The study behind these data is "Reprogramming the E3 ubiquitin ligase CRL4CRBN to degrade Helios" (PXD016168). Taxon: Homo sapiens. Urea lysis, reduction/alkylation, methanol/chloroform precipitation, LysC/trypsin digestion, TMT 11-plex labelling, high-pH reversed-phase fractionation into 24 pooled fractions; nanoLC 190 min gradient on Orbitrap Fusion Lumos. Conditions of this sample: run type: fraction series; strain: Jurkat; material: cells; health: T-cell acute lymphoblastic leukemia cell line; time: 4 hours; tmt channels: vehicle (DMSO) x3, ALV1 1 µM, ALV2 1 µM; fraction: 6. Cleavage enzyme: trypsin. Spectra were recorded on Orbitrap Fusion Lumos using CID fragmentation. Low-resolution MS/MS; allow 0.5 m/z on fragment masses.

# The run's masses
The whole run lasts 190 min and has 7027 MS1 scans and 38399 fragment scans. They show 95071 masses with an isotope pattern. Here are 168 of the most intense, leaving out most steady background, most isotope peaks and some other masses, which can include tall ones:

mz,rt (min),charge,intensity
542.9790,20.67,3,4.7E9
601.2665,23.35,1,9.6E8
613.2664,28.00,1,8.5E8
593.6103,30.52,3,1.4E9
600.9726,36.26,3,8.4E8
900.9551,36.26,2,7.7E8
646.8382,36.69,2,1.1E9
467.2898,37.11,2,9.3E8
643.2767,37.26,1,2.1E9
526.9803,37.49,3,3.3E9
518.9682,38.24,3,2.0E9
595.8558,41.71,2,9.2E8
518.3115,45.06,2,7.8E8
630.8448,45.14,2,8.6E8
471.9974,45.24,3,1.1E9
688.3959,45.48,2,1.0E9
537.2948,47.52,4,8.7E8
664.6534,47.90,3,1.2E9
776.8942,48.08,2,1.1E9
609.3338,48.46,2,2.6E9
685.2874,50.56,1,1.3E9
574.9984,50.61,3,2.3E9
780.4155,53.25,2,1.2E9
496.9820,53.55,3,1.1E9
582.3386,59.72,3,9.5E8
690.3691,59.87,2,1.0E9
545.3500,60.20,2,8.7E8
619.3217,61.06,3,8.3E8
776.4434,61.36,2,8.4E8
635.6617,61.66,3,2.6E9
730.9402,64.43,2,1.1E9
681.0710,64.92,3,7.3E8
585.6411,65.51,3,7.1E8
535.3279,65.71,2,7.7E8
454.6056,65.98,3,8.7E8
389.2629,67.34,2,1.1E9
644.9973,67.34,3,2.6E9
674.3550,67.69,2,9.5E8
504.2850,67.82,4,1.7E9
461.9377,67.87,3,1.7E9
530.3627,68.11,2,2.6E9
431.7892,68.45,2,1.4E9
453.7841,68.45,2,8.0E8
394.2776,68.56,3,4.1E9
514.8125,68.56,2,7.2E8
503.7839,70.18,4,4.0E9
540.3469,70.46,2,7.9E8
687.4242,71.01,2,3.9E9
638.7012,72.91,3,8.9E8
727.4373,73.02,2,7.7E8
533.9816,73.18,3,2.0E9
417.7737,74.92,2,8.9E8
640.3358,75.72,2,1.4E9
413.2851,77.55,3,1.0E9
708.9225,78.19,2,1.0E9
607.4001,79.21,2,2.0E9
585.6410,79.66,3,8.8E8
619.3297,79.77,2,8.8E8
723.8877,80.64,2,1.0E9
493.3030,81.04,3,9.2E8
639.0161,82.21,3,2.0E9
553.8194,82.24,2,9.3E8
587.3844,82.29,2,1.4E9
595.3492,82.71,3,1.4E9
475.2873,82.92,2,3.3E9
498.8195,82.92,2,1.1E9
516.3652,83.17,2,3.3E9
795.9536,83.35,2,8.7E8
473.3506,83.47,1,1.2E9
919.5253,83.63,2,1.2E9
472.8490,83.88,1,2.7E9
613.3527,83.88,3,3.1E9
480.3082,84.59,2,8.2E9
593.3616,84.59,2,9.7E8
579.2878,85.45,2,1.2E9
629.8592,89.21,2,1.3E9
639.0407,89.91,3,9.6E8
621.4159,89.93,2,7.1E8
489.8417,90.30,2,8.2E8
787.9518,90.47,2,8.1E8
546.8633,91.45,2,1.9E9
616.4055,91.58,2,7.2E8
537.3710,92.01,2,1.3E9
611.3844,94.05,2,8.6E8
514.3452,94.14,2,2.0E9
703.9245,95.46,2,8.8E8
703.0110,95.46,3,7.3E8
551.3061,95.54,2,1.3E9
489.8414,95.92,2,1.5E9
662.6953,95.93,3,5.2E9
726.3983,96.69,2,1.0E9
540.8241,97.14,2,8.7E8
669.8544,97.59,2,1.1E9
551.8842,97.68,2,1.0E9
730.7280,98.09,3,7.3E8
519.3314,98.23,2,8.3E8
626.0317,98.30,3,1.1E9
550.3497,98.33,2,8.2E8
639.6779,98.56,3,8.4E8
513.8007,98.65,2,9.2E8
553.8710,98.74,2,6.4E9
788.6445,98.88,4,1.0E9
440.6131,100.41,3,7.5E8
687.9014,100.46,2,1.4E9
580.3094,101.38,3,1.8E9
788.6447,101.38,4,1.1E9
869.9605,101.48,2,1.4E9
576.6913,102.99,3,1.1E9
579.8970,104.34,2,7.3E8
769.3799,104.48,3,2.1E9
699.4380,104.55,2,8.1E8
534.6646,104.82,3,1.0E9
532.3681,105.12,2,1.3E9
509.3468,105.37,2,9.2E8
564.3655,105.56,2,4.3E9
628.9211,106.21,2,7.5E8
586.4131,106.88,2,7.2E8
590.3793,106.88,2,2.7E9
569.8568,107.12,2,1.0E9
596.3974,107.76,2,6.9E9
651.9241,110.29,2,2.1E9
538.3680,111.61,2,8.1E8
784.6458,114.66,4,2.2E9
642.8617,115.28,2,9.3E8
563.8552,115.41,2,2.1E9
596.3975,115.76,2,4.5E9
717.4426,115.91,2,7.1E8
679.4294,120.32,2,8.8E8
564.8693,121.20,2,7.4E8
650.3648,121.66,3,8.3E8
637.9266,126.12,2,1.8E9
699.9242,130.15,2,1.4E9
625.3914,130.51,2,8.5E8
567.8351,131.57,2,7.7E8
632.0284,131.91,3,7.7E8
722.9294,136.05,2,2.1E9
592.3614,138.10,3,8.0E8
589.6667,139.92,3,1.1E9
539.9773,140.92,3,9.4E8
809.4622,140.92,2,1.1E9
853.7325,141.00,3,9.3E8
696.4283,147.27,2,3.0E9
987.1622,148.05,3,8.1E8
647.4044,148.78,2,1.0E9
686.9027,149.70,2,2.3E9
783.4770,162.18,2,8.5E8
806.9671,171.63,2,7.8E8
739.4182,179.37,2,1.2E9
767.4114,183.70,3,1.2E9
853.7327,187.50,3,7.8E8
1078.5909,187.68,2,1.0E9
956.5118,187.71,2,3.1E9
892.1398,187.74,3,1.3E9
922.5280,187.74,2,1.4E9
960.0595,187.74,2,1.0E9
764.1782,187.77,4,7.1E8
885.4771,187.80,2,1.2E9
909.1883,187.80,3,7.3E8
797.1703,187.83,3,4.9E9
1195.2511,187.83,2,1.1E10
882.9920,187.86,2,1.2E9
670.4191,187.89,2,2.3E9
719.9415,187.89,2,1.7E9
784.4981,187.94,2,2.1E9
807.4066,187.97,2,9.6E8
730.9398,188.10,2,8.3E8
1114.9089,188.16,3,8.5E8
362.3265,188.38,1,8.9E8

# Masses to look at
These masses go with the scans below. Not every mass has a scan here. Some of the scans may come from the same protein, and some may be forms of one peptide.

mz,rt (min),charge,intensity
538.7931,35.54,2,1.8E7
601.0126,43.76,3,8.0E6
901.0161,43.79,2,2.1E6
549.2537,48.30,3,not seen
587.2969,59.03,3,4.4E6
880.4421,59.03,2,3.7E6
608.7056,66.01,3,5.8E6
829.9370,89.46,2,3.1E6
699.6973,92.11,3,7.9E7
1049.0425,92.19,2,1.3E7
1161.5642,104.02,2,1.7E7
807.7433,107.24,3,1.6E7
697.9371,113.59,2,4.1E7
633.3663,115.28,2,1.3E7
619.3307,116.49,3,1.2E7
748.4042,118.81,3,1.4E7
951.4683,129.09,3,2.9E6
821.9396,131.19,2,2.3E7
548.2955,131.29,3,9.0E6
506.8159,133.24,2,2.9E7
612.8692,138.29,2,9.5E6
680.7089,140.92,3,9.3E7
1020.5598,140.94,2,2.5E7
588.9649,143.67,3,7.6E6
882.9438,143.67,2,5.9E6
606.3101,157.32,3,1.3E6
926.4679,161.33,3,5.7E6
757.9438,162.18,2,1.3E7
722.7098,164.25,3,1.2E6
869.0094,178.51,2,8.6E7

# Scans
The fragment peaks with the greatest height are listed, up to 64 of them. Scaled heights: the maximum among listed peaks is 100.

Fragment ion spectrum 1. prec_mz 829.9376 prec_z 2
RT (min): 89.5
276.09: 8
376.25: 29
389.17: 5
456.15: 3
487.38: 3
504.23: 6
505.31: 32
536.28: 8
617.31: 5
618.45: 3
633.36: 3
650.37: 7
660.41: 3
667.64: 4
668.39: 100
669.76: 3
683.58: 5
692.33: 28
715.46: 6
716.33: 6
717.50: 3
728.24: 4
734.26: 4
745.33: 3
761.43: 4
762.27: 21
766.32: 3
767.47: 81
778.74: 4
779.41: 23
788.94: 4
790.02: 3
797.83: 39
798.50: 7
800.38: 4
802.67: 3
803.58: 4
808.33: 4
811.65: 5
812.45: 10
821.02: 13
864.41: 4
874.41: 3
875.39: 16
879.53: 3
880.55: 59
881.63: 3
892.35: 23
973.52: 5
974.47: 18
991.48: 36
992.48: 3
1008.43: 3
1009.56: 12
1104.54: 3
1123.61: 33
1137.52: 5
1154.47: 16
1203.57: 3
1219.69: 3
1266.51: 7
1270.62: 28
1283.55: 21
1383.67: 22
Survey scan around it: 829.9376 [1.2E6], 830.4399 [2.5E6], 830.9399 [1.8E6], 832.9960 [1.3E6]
Interpretation: FQIM(ox)NEIVYEK(tmt)
ID confidence: 99%
Close rivals: nothing close
Protein: U5 small nuclear ribonucleoprotein 200 kDa helicase (SNRNP200, O75643)
What each peak is: 276.09 [b2], 376.25 [y1], 389.17 [b3], 487.38 [y2-H2O], 505.31 [y2], 536.28 [b4], 633.36 [b5-NH3], 668.39 [y3], 692.33 [y9++], 761.43 [b6-H2O], 762.27 [b6-NH3], 767.47 [y4], 779.41 [b6], 821.02 [p-H2O++], 864.41 [a7], 874.41 [b7-H2O], 875.39 [b7-NH3], 880.55 [y5], 881.63 [y5 iso1], 892.35 [b7], 973.52 [b8-H2O], 974.47 [b8-NH3], 991.48 [b8], 1009.56 [y6], 1123.61 [y7], 1137.52 [b9-NH3], 1154.47 [b9], 1266.51 [b10-NH3], 1270.62 [y8], 1283.55 [b10], 1383.67 [y9]

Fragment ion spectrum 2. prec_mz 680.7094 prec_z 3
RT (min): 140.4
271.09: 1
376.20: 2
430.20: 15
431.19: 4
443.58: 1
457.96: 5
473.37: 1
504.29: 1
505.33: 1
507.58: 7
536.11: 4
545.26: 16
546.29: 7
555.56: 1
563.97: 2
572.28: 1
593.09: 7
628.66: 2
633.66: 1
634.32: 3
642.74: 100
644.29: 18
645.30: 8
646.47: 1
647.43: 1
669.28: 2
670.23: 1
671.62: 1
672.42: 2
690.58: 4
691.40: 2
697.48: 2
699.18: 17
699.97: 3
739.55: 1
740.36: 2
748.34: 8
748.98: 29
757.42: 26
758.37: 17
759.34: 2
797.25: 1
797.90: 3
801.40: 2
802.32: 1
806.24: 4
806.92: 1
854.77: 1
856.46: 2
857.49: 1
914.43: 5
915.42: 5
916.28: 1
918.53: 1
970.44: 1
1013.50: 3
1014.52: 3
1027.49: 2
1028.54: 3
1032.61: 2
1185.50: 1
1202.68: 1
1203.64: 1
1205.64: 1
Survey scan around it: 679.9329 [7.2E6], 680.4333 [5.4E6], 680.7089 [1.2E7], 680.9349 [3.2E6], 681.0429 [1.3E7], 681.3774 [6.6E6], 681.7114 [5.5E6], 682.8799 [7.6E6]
Interpretation: (tmt)-LC(cam)SGPGIVGNVLVDPSAR
ID confidence: 99%
Close rivals: nothing close
Protein: Mannose-1-phosphate guanylyltransferase catalytic subunit beta (GMPPB, Q9Y5P6)
What each peak is: 430.20 [y4], 431.19 [y4 iso1], 545.26 [y5], 546.29 [y5 iso1], 642.74 [b11++], 644.29 [y6], 645.30 [y6 iso1], 699.18 [b12++], 748.34 [b13++], 757.42 [y7], 914.43 [b7], 1013.50 [b8], 1027.49 [y10]

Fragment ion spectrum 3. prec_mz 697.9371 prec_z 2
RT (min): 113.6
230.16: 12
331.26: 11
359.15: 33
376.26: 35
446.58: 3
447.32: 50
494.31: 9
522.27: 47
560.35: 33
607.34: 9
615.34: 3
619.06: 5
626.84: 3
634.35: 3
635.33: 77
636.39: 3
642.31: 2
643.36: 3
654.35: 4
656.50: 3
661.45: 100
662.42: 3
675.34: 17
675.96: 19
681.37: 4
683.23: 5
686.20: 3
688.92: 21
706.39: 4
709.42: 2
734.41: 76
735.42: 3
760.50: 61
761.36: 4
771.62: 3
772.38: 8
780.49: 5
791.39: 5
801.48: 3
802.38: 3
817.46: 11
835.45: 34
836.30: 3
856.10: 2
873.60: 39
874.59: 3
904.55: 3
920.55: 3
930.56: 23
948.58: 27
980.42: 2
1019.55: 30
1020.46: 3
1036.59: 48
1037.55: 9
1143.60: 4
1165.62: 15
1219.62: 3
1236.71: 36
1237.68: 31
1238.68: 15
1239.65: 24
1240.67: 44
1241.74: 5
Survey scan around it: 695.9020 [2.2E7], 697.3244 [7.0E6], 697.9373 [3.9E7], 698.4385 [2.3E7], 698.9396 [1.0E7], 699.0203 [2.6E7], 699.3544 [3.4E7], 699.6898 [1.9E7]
Interpretation: (tmt)-EYLVTLAK(tmt)
ID confidence: 99%
Close rivals: nothing close
Protein: NBAS subunit of NRZ tethering complex (NBAS, A2RRP1)
What each peak is: 331.26 [a1 or y4++], 359.15 [b1], 376.26 [y1], 447.32 [y2], 494.31 [a2], 522.27 [b2], 560.35 [y3], 607.34 [a3], 635.33 [b3], 636.39 [b3 iso1], 643.36 [y4-H2O], 661.45 [y4], 662.42 [y4 iso1], 688.92 [p-H2O++], 706.39 [a4], 734.41 [b4], 735.42 [b4 iso1], 760.50 [y5], 761.36 [y5 iso1], 817.46 [b5-H2O], 835.45 [b5], 836.30 [b5 iso1], 873.60 [y6], 874.59 [y6 iso1], 920.55 [a6], 930.56 [b6-H2O], 948.58 [b6], 1019.55 [b7], 1020.46 [b7 iso1], 1036.59 [y7], 1037.55 [y7 iso1]

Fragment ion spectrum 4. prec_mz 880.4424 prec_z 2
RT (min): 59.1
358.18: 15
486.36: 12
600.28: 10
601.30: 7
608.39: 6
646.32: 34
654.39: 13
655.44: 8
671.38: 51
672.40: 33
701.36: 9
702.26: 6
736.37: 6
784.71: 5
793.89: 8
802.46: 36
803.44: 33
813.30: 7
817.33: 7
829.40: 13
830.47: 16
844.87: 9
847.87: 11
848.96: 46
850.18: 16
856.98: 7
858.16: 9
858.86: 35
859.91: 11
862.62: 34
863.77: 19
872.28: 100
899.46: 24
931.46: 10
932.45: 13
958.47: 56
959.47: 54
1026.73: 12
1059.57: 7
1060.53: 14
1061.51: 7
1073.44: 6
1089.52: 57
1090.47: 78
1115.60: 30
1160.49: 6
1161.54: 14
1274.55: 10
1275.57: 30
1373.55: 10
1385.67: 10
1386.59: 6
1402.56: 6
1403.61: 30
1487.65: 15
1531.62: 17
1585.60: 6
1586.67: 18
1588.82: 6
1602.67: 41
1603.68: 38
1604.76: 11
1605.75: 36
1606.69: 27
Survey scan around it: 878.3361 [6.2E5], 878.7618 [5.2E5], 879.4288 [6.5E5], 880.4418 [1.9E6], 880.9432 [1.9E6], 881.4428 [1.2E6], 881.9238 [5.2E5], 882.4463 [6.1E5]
Interpretation: (tmt)-QQNTQEMPWNVR
ID confidence: 99%
Close rivals: nothing close
Protein: Germinal center-associated signaling and motility protein (GCSAM, Q8N6F7)
What each peak is: 358.18 [b1], 486.36 [b2], 600.28 [b3], 654.39 [y5-NH3], 671.38 [y5], 701.36 [b4], 802.46 [y6], 829.40 [b5], 872.28 [p-NH3++], 931.46 [y7], 958.47 [b6], 1059.57 [y8], 1089.52 [b7], 1160.49 [y9], 1274.55 [y10], 1385.67 [y11-NH3], 1386.59 [y11-NH3 iso1], 1402.56 [y11], 1585.60 [b11]

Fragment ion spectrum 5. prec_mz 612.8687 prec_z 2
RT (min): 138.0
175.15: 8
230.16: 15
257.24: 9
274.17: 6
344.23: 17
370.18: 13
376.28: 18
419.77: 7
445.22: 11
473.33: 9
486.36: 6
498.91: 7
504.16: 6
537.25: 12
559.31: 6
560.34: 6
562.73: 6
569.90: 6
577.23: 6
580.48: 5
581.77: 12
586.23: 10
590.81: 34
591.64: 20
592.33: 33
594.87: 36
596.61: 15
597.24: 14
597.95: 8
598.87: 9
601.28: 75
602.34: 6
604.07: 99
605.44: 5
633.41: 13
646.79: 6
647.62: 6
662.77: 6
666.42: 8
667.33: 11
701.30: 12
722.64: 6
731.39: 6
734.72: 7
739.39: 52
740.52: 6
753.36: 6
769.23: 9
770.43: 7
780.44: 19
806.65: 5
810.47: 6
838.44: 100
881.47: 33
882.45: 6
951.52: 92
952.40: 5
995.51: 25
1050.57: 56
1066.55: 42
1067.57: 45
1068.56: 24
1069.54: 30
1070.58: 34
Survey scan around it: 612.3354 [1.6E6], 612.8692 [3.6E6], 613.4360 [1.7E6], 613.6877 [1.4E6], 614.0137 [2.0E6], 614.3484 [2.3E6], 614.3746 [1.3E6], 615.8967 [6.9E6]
Interpretation: (tmt)-NTFFVLVR
ID confidence: 99%
Close rivals: nothing close
Protein: Rap guanine nucleotide exchange factor 1 (RAPGEF1, Q13905)
What each peak is: 175.15 [y1], 257.24 [y2-NH3], 274.17 [y2], 344.23 [b1], 370.18 [y3-NH3], 445.22 [b2], 486.36 [y4], 592.33 [b3], 604.07 [p-H2O++], 633.41 [y5], 739.39 [b4], 740.52 [b4 iso1], 780.44 [y6], 810.47 [a5], 838.44 [b5], 881.47 [y7], 882.45 [y7 iso1], 951.52 [b6], 952.40 [b6 iso1], 1050.57 [b7]

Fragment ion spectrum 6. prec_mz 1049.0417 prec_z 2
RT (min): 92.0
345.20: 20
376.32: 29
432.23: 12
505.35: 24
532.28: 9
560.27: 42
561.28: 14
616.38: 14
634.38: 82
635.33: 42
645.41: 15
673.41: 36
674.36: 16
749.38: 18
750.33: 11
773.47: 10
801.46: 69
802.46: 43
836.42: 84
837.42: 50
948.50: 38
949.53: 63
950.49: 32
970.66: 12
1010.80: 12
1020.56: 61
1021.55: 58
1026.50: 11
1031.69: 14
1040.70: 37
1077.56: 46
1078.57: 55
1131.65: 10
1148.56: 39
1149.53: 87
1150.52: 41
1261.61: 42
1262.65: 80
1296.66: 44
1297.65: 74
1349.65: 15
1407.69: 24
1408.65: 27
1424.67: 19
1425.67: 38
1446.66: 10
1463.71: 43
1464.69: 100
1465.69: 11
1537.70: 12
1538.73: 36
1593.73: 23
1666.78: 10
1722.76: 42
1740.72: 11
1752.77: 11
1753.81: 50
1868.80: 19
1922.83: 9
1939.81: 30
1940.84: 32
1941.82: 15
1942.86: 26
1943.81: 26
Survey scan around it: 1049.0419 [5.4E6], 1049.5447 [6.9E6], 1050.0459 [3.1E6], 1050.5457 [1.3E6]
Interpretation: (tmt)-DSQLQFEAISDEEK(tmt)
ID confidence: 99%
Close rivals: nothing close
Protein: DNA primase large subunit (PRIM2, P49643)
What each peak is: 345.20 [b1], 376.32 [y1], 432.23 [b2], 505.35 [y2], 532.28 [a3], 560.27 [b3], 561.28 [b3 iso1], 616.38 [y3-H2O], 634.38 [y3], 635.33 [y3 iso1], 645.41 [a4], 673.41 [b4], 674.36 [b4 iso1], 749.38 [y4], 750.33 [y4 iso1], 773.47 [a5], 801.46 [b5], 802.46 [b5 iso1], 836.42 [y5], 837.42 [y5 iso1], 948.50 [b6], 949.53 [y6], 950.49 [y6 iso1], 1020.56 [y7], 1077.56 [b7], 1131.65 [b8-NH3 or y8-H2O], 1148.56 [b8], 1149.53 [y8], 1150.52 [y8 iso1], 1261.61 [b9], 1296.66 [y9], 1407.69 [y10-NH3], 1424.67 [y10], 1446.66 [b11-NH3], 1463.71 [b11], 1537.70 [y11], 1752.77 [y13]

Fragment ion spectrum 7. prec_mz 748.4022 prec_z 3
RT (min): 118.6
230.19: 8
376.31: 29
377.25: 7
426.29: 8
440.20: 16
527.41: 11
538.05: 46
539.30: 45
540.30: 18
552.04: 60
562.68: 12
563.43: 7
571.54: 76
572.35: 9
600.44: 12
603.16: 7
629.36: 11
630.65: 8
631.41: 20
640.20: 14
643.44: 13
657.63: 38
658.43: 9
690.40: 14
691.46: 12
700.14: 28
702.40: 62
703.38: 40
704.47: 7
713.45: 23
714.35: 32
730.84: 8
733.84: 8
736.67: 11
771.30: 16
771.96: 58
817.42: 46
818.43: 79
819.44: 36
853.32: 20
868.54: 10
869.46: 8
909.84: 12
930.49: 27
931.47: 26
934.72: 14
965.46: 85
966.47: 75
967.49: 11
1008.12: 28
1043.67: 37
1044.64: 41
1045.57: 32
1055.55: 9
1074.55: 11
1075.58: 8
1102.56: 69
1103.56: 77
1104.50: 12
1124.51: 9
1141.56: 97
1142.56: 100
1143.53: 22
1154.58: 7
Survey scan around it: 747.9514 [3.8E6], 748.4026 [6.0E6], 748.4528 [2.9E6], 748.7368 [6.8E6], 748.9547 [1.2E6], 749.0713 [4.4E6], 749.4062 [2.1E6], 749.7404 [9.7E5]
Interpretation: (tmt)-PVTYQFHPNLDYYK(tmt)
ID confidence: 99%
Close rivals: nothing close
Protein: TBC1 domain family member 5 (TBC1D5, Q92609)
What each peak is: 376.31 [y1], 377.25 [y1 iso1], 426.29 [b2], 527.41 [b3], 539.30 [y2], 540.30 [y2 iso1], 552.04 [b7++], 571.54 [y7++], 600.44 [b8++], 657.63 [b9++], 690.40 [b4], 702.40 [y3], 713.45 [y9++], 714.35 [b10++], 771.30 [b11++], 817.42 [y4], 818.43 [b5], 819.44 [b5 iso1], 853.32 [b12++], 909.84 [y12++], 930.49 [y5], 934.72 [b13++], 965.46 [b6], 1044.64 [y6], 1045.57 [y6 iso1], 1102.56 [b7], 1124.51 [y7-NH3], 1141.56 [y7]

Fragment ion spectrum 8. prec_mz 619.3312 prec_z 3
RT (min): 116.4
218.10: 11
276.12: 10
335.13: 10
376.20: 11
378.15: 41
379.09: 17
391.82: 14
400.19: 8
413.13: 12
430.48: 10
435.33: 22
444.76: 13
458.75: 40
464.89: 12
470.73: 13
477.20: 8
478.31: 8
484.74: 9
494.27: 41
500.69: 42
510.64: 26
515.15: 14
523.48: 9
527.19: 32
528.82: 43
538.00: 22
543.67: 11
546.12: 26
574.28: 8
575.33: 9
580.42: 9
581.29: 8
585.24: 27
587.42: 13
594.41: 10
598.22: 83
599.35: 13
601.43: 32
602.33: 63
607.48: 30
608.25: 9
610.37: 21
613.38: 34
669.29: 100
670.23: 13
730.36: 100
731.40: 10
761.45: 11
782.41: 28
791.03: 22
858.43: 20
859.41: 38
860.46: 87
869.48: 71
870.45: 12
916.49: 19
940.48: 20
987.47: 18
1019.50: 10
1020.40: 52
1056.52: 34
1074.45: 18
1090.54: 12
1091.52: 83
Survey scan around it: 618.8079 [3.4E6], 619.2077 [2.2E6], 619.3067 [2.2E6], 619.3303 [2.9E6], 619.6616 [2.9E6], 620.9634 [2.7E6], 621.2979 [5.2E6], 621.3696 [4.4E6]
Interpretation: (tmt)-WVSQWASLAANHTR
ID confidence: 99%
Close rivals: nothing close
Protein: Centrosomal protein of 170 kDa (CEP170, Q5SW79)
What each peak is: 276.12 [y2], 335.13 [y6++], 391.82 [y7++], 413.13 [y3], 435.33 [y8++], 470.73 [y9++], 515.15 [b2], 527.19 [y4], 528.82 [b7-H2O++], 538.00 [b7++], 574.28 [a3], 585.24 [b8-H2O++ or b3-NH3], 594.41 [b8++], 598.22 [y5], 599.35 [y5 iso1], 602.33 [b3], 613.38 [p-H2O+++], 669.29 [y6], 670.23 [y6 iso1], 730.36 [b4], 731.40 [b4 iso1], 782.41 [y7], 791.03 [b12++], 869.48 [y8], 870.45 [y8 iso1], 916.49 [b5], 940.48 [y9], 987.47 [b6], 1056.52 [b7-H2O], 1074.45 [b7]

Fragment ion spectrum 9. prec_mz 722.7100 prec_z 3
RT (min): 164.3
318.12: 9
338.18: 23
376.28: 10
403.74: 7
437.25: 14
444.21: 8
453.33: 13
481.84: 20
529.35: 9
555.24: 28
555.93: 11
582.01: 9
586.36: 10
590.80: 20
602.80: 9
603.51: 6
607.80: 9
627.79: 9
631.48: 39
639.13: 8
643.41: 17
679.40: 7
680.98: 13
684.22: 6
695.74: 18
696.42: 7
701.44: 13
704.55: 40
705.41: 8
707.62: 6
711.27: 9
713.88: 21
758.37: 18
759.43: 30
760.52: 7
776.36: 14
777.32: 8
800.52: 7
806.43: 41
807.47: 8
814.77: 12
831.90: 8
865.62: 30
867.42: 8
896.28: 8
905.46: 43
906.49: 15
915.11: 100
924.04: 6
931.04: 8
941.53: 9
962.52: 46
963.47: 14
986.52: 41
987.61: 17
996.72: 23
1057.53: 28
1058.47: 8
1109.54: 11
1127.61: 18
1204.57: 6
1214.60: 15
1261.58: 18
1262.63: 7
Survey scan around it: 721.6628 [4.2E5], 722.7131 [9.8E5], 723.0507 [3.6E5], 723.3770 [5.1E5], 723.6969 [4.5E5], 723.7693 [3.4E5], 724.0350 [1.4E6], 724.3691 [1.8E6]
Interpretation: (tmt)-NLEGYVGFAN(-nh3)LPNQVYR
ID confidence: 75%
Close rivals: another sequence or form (prob. 25%)
Protein: Septin-7 (SEPTIN7, Q16181), if the peptide is right
What each peak is: 338.18 [y2], 403.74 [b5++], 437.25 [y3], 529.35 [y9++], 555.24 [b8++], 582.01 [b9-H2O++], 586.36 [b3], 590.80 [b9++], 602.80 [y10++], 631.48 [y11++], 643.41 [b4], 679.40 [y5], 680.98 [y12++], 695.74 [b11++], 758.37 [y6-H2O], 776.36 [y6], 777.32 [y6 iso1], 806.43 [b5], 807.47 [b5 iso1], 865.62 [b14++], 905.46 [b6], 906.49 [b6 iso1], 915.11 [b15++], 962.52 [b7], 963.47 [b7 iso1], 986.52 [y8], 987.61 [y8 iso1], 996.72 [b16++], 1057.53 [y9], 1058.47 [y9 iso1], 1109.54 [b8], 1204.57 [y10], 1261.58 [y11], 1262.63 [y11 iso1]

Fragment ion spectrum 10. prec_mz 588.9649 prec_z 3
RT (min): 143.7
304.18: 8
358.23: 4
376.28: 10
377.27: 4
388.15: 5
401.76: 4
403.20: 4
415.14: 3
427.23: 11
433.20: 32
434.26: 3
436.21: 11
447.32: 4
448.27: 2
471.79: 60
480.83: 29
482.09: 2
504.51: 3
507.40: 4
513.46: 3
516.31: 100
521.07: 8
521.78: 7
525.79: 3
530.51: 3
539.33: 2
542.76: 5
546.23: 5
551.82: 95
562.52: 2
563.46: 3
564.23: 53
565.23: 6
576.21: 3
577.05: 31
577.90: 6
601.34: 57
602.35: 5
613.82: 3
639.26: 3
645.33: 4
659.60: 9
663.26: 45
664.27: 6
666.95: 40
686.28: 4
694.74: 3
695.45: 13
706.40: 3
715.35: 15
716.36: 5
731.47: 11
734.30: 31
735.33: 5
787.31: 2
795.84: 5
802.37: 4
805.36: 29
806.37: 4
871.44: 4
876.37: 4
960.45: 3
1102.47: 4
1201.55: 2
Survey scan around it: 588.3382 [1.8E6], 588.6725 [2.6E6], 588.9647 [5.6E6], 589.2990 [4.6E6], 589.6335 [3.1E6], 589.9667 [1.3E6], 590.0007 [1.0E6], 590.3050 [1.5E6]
Interpretation: (tmt)-DWALSSAAAVMEER
ID confidence: 99%
Close rivals: nothing close
Protein: Centrosomal protein of 170 kDa (CEP170, Q5SW79)
What each peak is: 304.18 [y2], 403.20 [y7++], 415.14 [y3-H2O], 433.20 [y3], 434.26 [y3 iso1], 471.79 [b7-H2O++], 480.83 [b7++], 516.31 [b8++], 525.79 [y10++], 546.23 [y4-H2O], 551.82 [b9++], 564.23 [y4], 565.23 [y4 iso1], 601.34 [b10++], 645.33 [y5-H2O], 663.26 [y5], 664.27 [y5 iso1], 666.95 [b11++], 715.35 [b4], 731.47 [b12++], 734.30 [y6], 735.33 [y6 iso1], 795.84 [b13++], 802.37 [b5], 805.36 [y7], 806.37 [y7 iso1], 871.44 [b6-H2O], 876.37 [y8], 960.45 [b7], 1102.47 [b9], 1201.55 [b10]

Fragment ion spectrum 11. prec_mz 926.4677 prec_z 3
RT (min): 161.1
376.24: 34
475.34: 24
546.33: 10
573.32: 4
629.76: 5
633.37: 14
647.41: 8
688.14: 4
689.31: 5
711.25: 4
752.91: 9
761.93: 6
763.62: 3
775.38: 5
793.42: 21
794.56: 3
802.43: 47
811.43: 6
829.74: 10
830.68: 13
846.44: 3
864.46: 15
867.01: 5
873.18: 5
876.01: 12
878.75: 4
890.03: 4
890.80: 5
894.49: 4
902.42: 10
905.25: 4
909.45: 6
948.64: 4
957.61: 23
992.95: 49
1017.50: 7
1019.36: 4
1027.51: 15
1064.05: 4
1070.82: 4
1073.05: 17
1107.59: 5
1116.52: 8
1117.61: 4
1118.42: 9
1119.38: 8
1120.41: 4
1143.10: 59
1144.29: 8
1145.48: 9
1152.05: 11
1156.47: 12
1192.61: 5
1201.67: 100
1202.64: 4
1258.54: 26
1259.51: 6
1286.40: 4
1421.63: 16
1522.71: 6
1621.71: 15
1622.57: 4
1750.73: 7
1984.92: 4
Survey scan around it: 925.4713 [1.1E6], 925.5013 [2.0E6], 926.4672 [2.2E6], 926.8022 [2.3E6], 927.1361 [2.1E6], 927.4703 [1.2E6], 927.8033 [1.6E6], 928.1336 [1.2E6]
Interpretation: (tmt)-WEEQSQGAIYTVEYAC(cam)SAVK(tmt)
ID confidence: 99%
Close rivals: nothing close
Protein: BLOC-1-related complex subunit 8 (BORCS8, Q96FH0)
What each peak is: 376.24 [y1], 475.34 [y2], 546.33 [y3], 633.37 [y4], 711.25 [b10++], 752.91 [b11-H2O++], 761.93 [b11++], 775.38 [y5-H2O], 793.42 [y5], 794.56 [y5 iso1], 802.43 [b4 or b12-H2O++], 811.43 [b12++], 846.44 [y6-H2O], 864.46 [y6], 867.01 [b13-H2O++], 876.01 [b13++], 948.64 [b14-H2O++], 957.61 [b14++], 992.95 [b15++], 1017.50 [b6], 1027.51 [y7], 1064.05 [b16-H2O++], 1073.05 [b16++], 1107.59 [b17-H2O++], 1116.52 [b17++], 1143.10 [b18-H2O++], 1145.48 [b8], 1152.05 [b18++], 1156.47 [y8], 1192.61 [b19-H2O++], 1201.67 [b19++], 1258.54 [b9], 1259.51 [b9 iso1], 1421.63 [b10], 1522.71 [b11], 1621.71 [b12], 1622.57 [b12 iso1], 1750.73 [b13], 1984.92 [b15]

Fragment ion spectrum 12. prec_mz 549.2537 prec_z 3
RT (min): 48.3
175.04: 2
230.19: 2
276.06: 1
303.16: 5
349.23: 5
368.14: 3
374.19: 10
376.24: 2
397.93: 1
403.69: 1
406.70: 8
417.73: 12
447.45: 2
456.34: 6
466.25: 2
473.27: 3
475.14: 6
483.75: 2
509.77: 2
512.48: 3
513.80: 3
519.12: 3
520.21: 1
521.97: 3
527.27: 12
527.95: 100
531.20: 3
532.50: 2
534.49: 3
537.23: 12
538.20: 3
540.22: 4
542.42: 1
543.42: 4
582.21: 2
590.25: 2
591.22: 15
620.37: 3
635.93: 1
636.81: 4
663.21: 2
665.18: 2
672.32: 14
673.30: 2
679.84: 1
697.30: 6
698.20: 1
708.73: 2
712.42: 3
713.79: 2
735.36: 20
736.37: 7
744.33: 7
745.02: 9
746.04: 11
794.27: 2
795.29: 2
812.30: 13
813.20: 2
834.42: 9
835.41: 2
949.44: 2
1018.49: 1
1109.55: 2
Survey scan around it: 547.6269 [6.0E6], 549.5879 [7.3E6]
Interpretation: (tmt)-QDFDVDC(cam)YAQR
ID confidence: 99%
Close rivals: nothing close
Protein: Rap guanine nucleotide exchange factor 1 (RAPGEF1, Q13905)
What each peak is: 303.16 [y2], 349.23 [y5++], 374.19 [y3], 406.70 [y6++], 417.73 [b5++], 473.27 [b2], 475.14 [b6++], 513.80 [y8++], 537.23 [y4], 538.20 [y4 iso1], 620.37 [b3], 636.81 [b8++], 672.32 [b9++], 697.30 [y5], 698.20 [y5 iso1], 735.36 [b4], 794.27 [y6-H2O], 812.30 [y6], 813.20 [y6 iso1], 834.42 [b5], 835.41 [b5 iso1], 949.44 [b6]

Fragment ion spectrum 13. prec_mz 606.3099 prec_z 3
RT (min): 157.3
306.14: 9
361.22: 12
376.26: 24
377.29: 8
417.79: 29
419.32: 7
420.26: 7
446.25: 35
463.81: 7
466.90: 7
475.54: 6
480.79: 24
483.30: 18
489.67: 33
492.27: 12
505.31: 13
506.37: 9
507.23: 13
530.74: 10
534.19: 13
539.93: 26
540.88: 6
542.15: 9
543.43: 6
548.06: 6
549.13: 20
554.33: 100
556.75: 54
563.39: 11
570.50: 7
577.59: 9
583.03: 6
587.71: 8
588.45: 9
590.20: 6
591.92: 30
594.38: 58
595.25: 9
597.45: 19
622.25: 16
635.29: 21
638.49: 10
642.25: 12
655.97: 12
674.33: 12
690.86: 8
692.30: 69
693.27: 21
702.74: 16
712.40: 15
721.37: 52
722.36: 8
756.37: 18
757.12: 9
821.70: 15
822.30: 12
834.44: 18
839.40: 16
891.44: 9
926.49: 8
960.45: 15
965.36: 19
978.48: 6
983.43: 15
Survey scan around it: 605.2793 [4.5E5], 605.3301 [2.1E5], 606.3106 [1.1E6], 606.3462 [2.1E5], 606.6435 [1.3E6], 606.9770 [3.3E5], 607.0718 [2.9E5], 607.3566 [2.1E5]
Interpretation: (tmt)-SSSMVLGSFGTDLMR
ID confidence: 99%
Close rivals: nothing close
Protein: E3 ubiquitin-protein ligase MARCHF7 (MARCHF7, Q9H992)
What each peak is: 306.14 [y2], 376.26 [a2], 419.32 [y3], 446.25 [b7++], 463.81 [y8++], 489.67 [b8++], 492.27 [y9++], 534.19 [y4], 554.33 [b9-H2O++], 563.39 [b9++], 591.92 [b10++], 622.25 [b4], 635.29 [y5], 642.25 [b11++], 674.33 [y6-H2O], 690.86 [b12-H2O++], 692.30 [y6], 693.27 [y6 iso1], 721.37 [b5], 722.36 [b5 iso1], 756.37 [b13++], 834.44 [b6], 839.40 [y7], 891.44 [b7], 926.49 [y8], 960.45 [b8-H2O], 978.48 [b8], 983.43 [y9]

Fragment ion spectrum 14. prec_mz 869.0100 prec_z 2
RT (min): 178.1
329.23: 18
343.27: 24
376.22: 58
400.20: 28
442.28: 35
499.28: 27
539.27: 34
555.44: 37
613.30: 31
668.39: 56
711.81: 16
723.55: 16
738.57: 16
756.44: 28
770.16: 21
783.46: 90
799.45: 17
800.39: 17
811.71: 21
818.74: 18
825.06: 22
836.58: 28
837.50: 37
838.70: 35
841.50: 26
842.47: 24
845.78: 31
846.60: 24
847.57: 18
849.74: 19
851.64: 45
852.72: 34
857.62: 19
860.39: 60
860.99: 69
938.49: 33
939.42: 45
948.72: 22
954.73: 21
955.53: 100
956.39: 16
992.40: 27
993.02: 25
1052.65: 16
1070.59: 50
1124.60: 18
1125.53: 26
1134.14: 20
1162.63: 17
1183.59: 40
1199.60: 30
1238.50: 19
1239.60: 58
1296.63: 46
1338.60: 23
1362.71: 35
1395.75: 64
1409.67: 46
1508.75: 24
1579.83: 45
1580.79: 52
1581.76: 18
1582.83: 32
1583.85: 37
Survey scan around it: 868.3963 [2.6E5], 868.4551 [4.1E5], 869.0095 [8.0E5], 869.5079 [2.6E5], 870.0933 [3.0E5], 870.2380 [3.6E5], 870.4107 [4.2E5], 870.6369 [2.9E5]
Interpretation: (tmt)-VAVNWTNFSLK(tmt)
ID confidence: 90%
Close rivals: nothing close
Protein: Protein FAM193B (FAM193B, Q96PV7)
What each peak is: 329.23 [b1], 376.22 [y1], 400.20 [b2], 499.28 [b3], 613.30 [b4], 723.55 [y4], 799.45 [b5], 837.50 [y5], 860.39 [p-H2O++], 938.49 [y6], 1124.60 [y7], 1238.50 [y8]

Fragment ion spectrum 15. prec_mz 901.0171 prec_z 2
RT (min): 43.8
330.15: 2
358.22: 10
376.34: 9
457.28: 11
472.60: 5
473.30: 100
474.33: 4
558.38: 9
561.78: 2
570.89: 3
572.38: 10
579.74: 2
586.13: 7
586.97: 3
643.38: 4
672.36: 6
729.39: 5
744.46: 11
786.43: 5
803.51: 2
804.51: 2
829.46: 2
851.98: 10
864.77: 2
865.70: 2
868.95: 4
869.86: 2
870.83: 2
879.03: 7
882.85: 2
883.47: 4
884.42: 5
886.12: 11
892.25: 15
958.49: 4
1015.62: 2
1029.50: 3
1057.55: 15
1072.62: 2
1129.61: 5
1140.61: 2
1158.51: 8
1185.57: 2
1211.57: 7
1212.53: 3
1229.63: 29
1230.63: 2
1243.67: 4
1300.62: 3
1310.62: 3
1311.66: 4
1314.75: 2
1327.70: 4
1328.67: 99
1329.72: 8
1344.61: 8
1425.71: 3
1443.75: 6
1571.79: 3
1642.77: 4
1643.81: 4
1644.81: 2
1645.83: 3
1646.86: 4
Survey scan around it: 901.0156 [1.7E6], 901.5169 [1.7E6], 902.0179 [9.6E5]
Interpretation: (tmt)-QVTNGGDGVTAVPK(tmt)
ID confidence: 99%
Close rivals: nothing close
Protein: NBAS subunit of NRZ tethering complex (NBAS, A2RRP1)
What each peak is: 330.15 [a1], 358.22 [b1], 376.34 [y1], 457.28 [b2], 473.30 [y2], 474.33 [y2 iso1], 558.38 [b3], 572.38 [y3], 643.38 [y4], 672.36 [b4], 729.39 [b5], 744.46 [y5], 786.43 [b6], 884.42 [b7-NH3], 892.25 [p-H2O++], 958.49 [b8], 1015.62 [y8], 1029.50 [a9], 1057.55 [b9], 1072.62 [y9], 1129.61 [y10], 1140.61 [b10-H2O], 1158.51 [b10], 1211.57 [b11-H2O], 1229.63 [b11], 1230.63 [b11 iso1], 1243.67 [y11], 1300.62 [a12], 1310.62 [b12-H2O], 1311.66 [b12-NH3], 1327.70 [y12-NH3], 1328.67 [b12], 1329.72 [b12 iso1], 1344.61 [y12], 1425.71 [b13], 1443.75 [y13]

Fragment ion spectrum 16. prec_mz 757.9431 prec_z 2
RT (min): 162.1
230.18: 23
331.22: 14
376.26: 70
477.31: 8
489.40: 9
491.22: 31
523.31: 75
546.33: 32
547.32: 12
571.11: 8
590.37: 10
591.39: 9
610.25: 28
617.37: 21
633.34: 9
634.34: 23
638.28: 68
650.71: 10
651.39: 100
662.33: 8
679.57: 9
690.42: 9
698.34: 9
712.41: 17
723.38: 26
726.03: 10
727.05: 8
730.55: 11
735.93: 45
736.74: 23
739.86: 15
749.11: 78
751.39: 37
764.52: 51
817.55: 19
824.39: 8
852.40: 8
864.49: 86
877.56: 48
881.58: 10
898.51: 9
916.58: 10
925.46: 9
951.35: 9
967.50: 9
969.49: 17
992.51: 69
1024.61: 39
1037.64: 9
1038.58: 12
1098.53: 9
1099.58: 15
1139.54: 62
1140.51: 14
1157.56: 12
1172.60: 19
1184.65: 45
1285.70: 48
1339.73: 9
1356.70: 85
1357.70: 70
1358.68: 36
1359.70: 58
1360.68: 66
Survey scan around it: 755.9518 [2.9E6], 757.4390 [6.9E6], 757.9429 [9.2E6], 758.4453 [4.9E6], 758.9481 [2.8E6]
Interpretation: (tmt)-TC(cam)FLIQFK(tmt)
ID confidence: 99%
Close rivals: nothing close
Protein: Ras-related protein Rab-37 (RAB37, Q96AX2)
What each peak is: 331.22 [b1], 376.26 [y1], 491.22 [b2], 523.31 [y2], 610.25 [a3], 633.34 [y3-H2O], 634.34 [y3-NH3], 638.28 [b3], 651.39 [y3], 723.38 [a4], 749.11 [p-H2O++], 751.39 [b4], 764.52 [y4], 864.49 [b5], 877.56 [y5], 992.51 [b6], 1024.61 [y6], 1139.54 [b7], 1140.51 [b7 iso1], 1184.65 [y7]

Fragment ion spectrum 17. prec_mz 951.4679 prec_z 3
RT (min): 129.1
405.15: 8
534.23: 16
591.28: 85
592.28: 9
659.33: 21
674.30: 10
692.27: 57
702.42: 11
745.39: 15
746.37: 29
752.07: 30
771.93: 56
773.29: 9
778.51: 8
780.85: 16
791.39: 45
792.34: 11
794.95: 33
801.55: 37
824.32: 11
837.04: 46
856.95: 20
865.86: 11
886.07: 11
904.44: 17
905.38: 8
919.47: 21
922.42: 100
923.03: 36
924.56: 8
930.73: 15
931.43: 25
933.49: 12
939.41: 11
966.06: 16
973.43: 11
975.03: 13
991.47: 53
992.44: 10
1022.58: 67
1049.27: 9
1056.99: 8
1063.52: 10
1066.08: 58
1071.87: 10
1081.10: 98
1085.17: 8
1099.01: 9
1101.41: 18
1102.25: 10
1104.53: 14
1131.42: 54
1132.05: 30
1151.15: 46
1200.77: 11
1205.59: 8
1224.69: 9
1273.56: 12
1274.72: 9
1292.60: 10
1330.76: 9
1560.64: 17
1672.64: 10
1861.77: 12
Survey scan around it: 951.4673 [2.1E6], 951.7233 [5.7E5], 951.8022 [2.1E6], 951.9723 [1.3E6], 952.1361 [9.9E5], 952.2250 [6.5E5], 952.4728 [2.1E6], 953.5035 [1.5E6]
Interpretation: (tmt)-DNSISPESDVDTASTISLVTGETER
ID confidence: 99%
Close rivals: nothing close
Protein: Centrosomal protein of 170 kDa (CEP170, Q5SW79)
What each peak is: 405.15 [y3], 534.23 [y4], 591.28 [y5], 592.28 [y5 iso1], 659.33 [b4], 674.30 [y6-H2O], 692.27 [y6], 745.39 [b12++], 746.37 [b5], 771.93 [b13-H2O++], 773.29 [y7-H2O], 780.85 [b13++], 791.39 [y7], 792.34 [y7 iso1], 824.32 [b14++], 865.86 [b15-H2O++], 904.44 [y8], 905.38 [y8 iso1], 922.42 [b16-H2O++], 931.43 [b16++], 966.06 [b17-H2O++], 973.43 [y9-H2O], 975.03 [b17++], 991.47 [y9], 992.44 [y9 iso1], 1022.58 [b18-H2O++], 1081.10 [b19++], 1104.53 [y10], 1131.42 [b20++], 1151.15 [b21-H2O++], 1205.59 [y11], 1224.69 [b22++], 1273.56 [b10], 1274.72 [b10 iso1], 1292.60 [y12], 1330.76 [b24-H2O++], 1560.64 [b13], 1861.77 [b16]

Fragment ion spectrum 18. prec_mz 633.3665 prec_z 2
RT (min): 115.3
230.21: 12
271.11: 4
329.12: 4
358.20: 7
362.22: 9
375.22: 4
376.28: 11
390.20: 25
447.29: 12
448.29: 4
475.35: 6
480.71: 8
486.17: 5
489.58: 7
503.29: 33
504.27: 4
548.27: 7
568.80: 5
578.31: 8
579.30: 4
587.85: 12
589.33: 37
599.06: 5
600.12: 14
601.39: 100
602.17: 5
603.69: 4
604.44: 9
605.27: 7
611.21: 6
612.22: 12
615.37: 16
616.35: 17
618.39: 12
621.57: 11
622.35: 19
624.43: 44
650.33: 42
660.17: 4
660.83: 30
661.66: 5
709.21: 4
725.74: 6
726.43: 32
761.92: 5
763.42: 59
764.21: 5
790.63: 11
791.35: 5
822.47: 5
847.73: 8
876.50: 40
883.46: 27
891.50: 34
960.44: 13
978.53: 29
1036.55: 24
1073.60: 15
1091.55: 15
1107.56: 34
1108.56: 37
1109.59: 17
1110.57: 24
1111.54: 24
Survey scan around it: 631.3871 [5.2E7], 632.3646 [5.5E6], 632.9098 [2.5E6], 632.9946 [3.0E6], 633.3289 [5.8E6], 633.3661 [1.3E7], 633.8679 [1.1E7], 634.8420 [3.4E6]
Interpretation: (tmt)-C(cam)LFLQSLR
ID confidence: 99%
Close rivals: nothing close
Protein: Mannose-1-phosphate guanylyltransferase catalytic subunit beta (GMPPB, Q9Y5P6)
What each peak is: 271.11 [y2-NH3], 358.20 [y3-NH3], 362.22 [a1], 375.22 [y3], 390.20 [b1], 475.35 [a2], 503.29 [y4 or b2], 616.35 [y5], 622.35 [a3], 624.43 [p-H2O++], 650.33 [b3], 763.42 [y6], 876.50 [y7], 891.50 [b5], 960.44 [b6-H2O], 978.53 [b6], 1073.60 [b7-H2O], 1091.55 [b7]

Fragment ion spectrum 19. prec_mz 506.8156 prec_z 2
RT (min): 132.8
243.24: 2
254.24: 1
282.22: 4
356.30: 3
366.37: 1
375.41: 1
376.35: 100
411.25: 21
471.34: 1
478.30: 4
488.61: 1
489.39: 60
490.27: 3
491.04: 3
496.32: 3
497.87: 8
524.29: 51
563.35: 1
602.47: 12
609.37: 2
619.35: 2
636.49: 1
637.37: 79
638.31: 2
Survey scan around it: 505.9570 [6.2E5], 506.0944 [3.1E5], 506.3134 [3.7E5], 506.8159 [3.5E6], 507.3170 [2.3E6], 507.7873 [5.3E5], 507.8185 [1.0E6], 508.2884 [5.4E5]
Interpretation: unknown

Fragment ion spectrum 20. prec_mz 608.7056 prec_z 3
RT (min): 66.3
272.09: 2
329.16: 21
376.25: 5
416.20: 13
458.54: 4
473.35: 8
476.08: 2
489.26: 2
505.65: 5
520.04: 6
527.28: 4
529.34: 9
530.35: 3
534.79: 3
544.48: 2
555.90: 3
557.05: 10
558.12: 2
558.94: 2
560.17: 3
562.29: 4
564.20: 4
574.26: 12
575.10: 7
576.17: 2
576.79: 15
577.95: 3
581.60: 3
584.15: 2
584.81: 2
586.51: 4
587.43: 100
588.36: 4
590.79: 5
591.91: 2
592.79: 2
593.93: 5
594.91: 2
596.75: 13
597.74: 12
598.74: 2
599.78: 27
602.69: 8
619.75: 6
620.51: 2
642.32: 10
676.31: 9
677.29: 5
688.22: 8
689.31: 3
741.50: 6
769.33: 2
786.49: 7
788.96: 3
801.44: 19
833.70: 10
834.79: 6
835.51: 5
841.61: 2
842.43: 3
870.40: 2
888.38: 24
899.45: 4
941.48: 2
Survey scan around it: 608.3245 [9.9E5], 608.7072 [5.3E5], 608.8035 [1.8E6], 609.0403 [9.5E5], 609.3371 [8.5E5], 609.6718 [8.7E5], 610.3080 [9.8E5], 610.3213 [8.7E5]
Interpretation: no peptide assigned

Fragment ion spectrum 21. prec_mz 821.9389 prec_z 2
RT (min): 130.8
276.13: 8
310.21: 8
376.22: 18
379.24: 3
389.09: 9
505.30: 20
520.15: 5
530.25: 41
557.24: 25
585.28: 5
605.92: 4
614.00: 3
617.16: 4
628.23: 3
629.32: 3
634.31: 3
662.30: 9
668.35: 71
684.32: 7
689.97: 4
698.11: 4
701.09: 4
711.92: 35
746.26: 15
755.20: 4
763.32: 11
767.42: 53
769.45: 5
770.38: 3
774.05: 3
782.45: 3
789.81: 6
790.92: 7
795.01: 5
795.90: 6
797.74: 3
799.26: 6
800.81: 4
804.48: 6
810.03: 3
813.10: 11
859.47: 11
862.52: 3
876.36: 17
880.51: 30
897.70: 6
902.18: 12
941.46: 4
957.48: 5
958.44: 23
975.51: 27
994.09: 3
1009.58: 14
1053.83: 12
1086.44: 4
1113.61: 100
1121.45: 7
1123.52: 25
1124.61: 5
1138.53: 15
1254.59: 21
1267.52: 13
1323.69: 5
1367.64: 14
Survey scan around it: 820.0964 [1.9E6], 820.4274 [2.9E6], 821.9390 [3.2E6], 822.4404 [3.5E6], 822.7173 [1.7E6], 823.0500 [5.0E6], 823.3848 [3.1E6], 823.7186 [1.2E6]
Relative to scan 1, this peptide measures about 16.00 Da lighter. The peaks in common include that scan's b3, y1, y2, y3, y4, y5, y6 and y7. Moved by the same mass: that scan's b4 to 520.15, b6 to 763.32, b7 to 876.36, b8 to 975.51, b9 to 1138.53.
Interpretation: FQIMNEIVYEK(tmt)
ID confidence: 99%
Close rivals: nothing close
Protein: U5 small nuclear ribonucleoprotein 200 kDa helicase (SNRNP200, O75643)
What each peak is: 276.13 [b2], 376.22 [y1], 389.09 [b3], 505.30 [y2], 520.15 [b4], 617.16 [b5-NH3], 634.31 [b5], 668.35 [y3], 684.32 [y9++], 746.26 [b6-NH3], 763.32 [b6], 767.42 [y4], 813.10 [p-H2O++], 859.47 [b7-NH3], 862.52 [y5-H2O], 876.36 [b7], 880.51 [y5], 957.48 [b8-H2O], 958.44 [b8-NH3], 975.51 [b8], 1009.58 [y6], 1121.45 [b9-NH3], 1123.52 [y7], 1124.61 [y7 iso1], 1138.53 [b9], 1254.59 [y8], 1267.52 [b10], 1367.64 [y9]

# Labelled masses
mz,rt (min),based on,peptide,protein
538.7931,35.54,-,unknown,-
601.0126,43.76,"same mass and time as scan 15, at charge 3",(tmt)-QVTNGGDGVTAVPK(tmt),NBAS
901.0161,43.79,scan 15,(tmt)-QVTNGGDGVTAVPK(tmt),NBAS
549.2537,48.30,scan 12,(tmt)-QDFDVDC(cam)YAQR,RAPGEF1
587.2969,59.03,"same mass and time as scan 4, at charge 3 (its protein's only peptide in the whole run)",(tmt)-QQNTQEMPWNVR,GCSAM (rests on one peptide)
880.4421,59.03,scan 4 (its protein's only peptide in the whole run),(tmt)-QQNTQEMPWNVR,GCSAM (rests on one peptide)
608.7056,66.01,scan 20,unknown,-
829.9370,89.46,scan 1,FQIM(ox)NEIVYEK(tmt),SNRNP200
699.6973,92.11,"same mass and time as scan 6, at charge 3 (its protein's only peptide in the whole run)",(tmt)-DSQLQFEAISDEEK(tmt),PRIM2 (rests on one peptide)
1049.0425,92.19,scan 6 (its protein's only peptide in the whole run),(tmt)-DSQLQFEAISDEEK(tmt),PRIM2 (rests on one peptide)
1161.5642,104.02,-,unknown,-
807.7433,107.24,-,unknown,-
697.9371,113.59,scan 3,(tmt)-EYLVTLAK(tmt),NBAS
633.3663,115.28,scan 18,(tmt)-C(cam)LFLQSLR,GMPPB
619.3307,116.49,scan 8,(tmt)-WVSQWASLAANHTR,CEP170
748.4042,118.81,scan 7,(tmt)-PVTYQFHPNLDYYK(tmt),TBC1D5
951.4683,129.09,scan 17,(tmt)-DNSISPESDVDTASTISLVTGETER,CEP170
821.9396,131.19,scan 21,FQIMNEIVYEK(tmt),SNRNP200
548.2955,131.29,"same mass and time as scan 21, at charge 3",FQIMNEIVYEK(tmt),SNRNP200
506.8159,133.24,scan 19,unknown,-
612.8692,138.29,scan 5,(tmt)-NTFFVLVR,RAPGEF1
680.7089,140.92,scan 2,(tmt)-LC(cam)SGPGIVGNVLVDPSAR,GMPPB
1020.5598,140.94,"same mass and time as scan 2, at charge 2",(tmt)-LC(cam)SGPGIVGNVLVDPSAR,GMPPB
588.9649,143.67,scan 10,(tmt)-DWALSSAAAVMEER,CEP170
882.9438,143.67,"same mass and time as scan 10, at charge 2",(tmt)-DWALSSAAAVMEER,CEP170
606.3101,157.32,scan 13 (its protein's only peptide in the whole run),(tmt)-SSSMVLGSFGTDLMR,MARCHF7 (rests on one peptide)
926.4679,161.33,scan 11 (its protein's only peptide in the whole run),(tmt)-WEEQSQGAIYTVEYAC(cam)SAVK(tmt),BORCS8 (rests on one peptide)
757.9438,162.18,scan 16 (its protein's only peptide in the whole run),(tmt)-TC(cam)FLIQFK(tmt),RAB37 (rests on one peptide)
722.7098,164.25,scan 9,(tmt)-NLEGYVGFAN(-nh3)LPNQVYR (uncertain),"SEPTIN7, if the peptide is right"
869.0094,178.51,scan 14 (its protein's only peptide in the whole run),(tmt)-VAVNWTNFSLK(tmt),FAM193B (rests on one peptide)

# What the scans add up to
- Scans 2 and 18: 2 peptides of Mannose-1-phosphate guanylyltransferase catalytic subunit beta (GMPPB, Q9Y5P6). These scans cover residues 230-237 and 244-261 of its 360 residues.
- Scans 3 and 15: 2 peptides of NBAS subunit of NRZ tethering complex (NBAS, A2RRP1). These scans cover residues 285-298 and 956-963 of its 2371 residues.
- Scans 5 and 12: 2 peptides of Rap guanine nucleotide exchange factor 1 (RAPGEF1, Q13905). These scans cover residues 322-332 and 757-764 of its 1077 residues.
- Scans 8, 10 and 17: 3 peptides of Centrosomal protein of 170 kDa (CEP170, Q5SW79). These scans cover residues 547-560, 583-596 and 926-950 of its 1584 residues.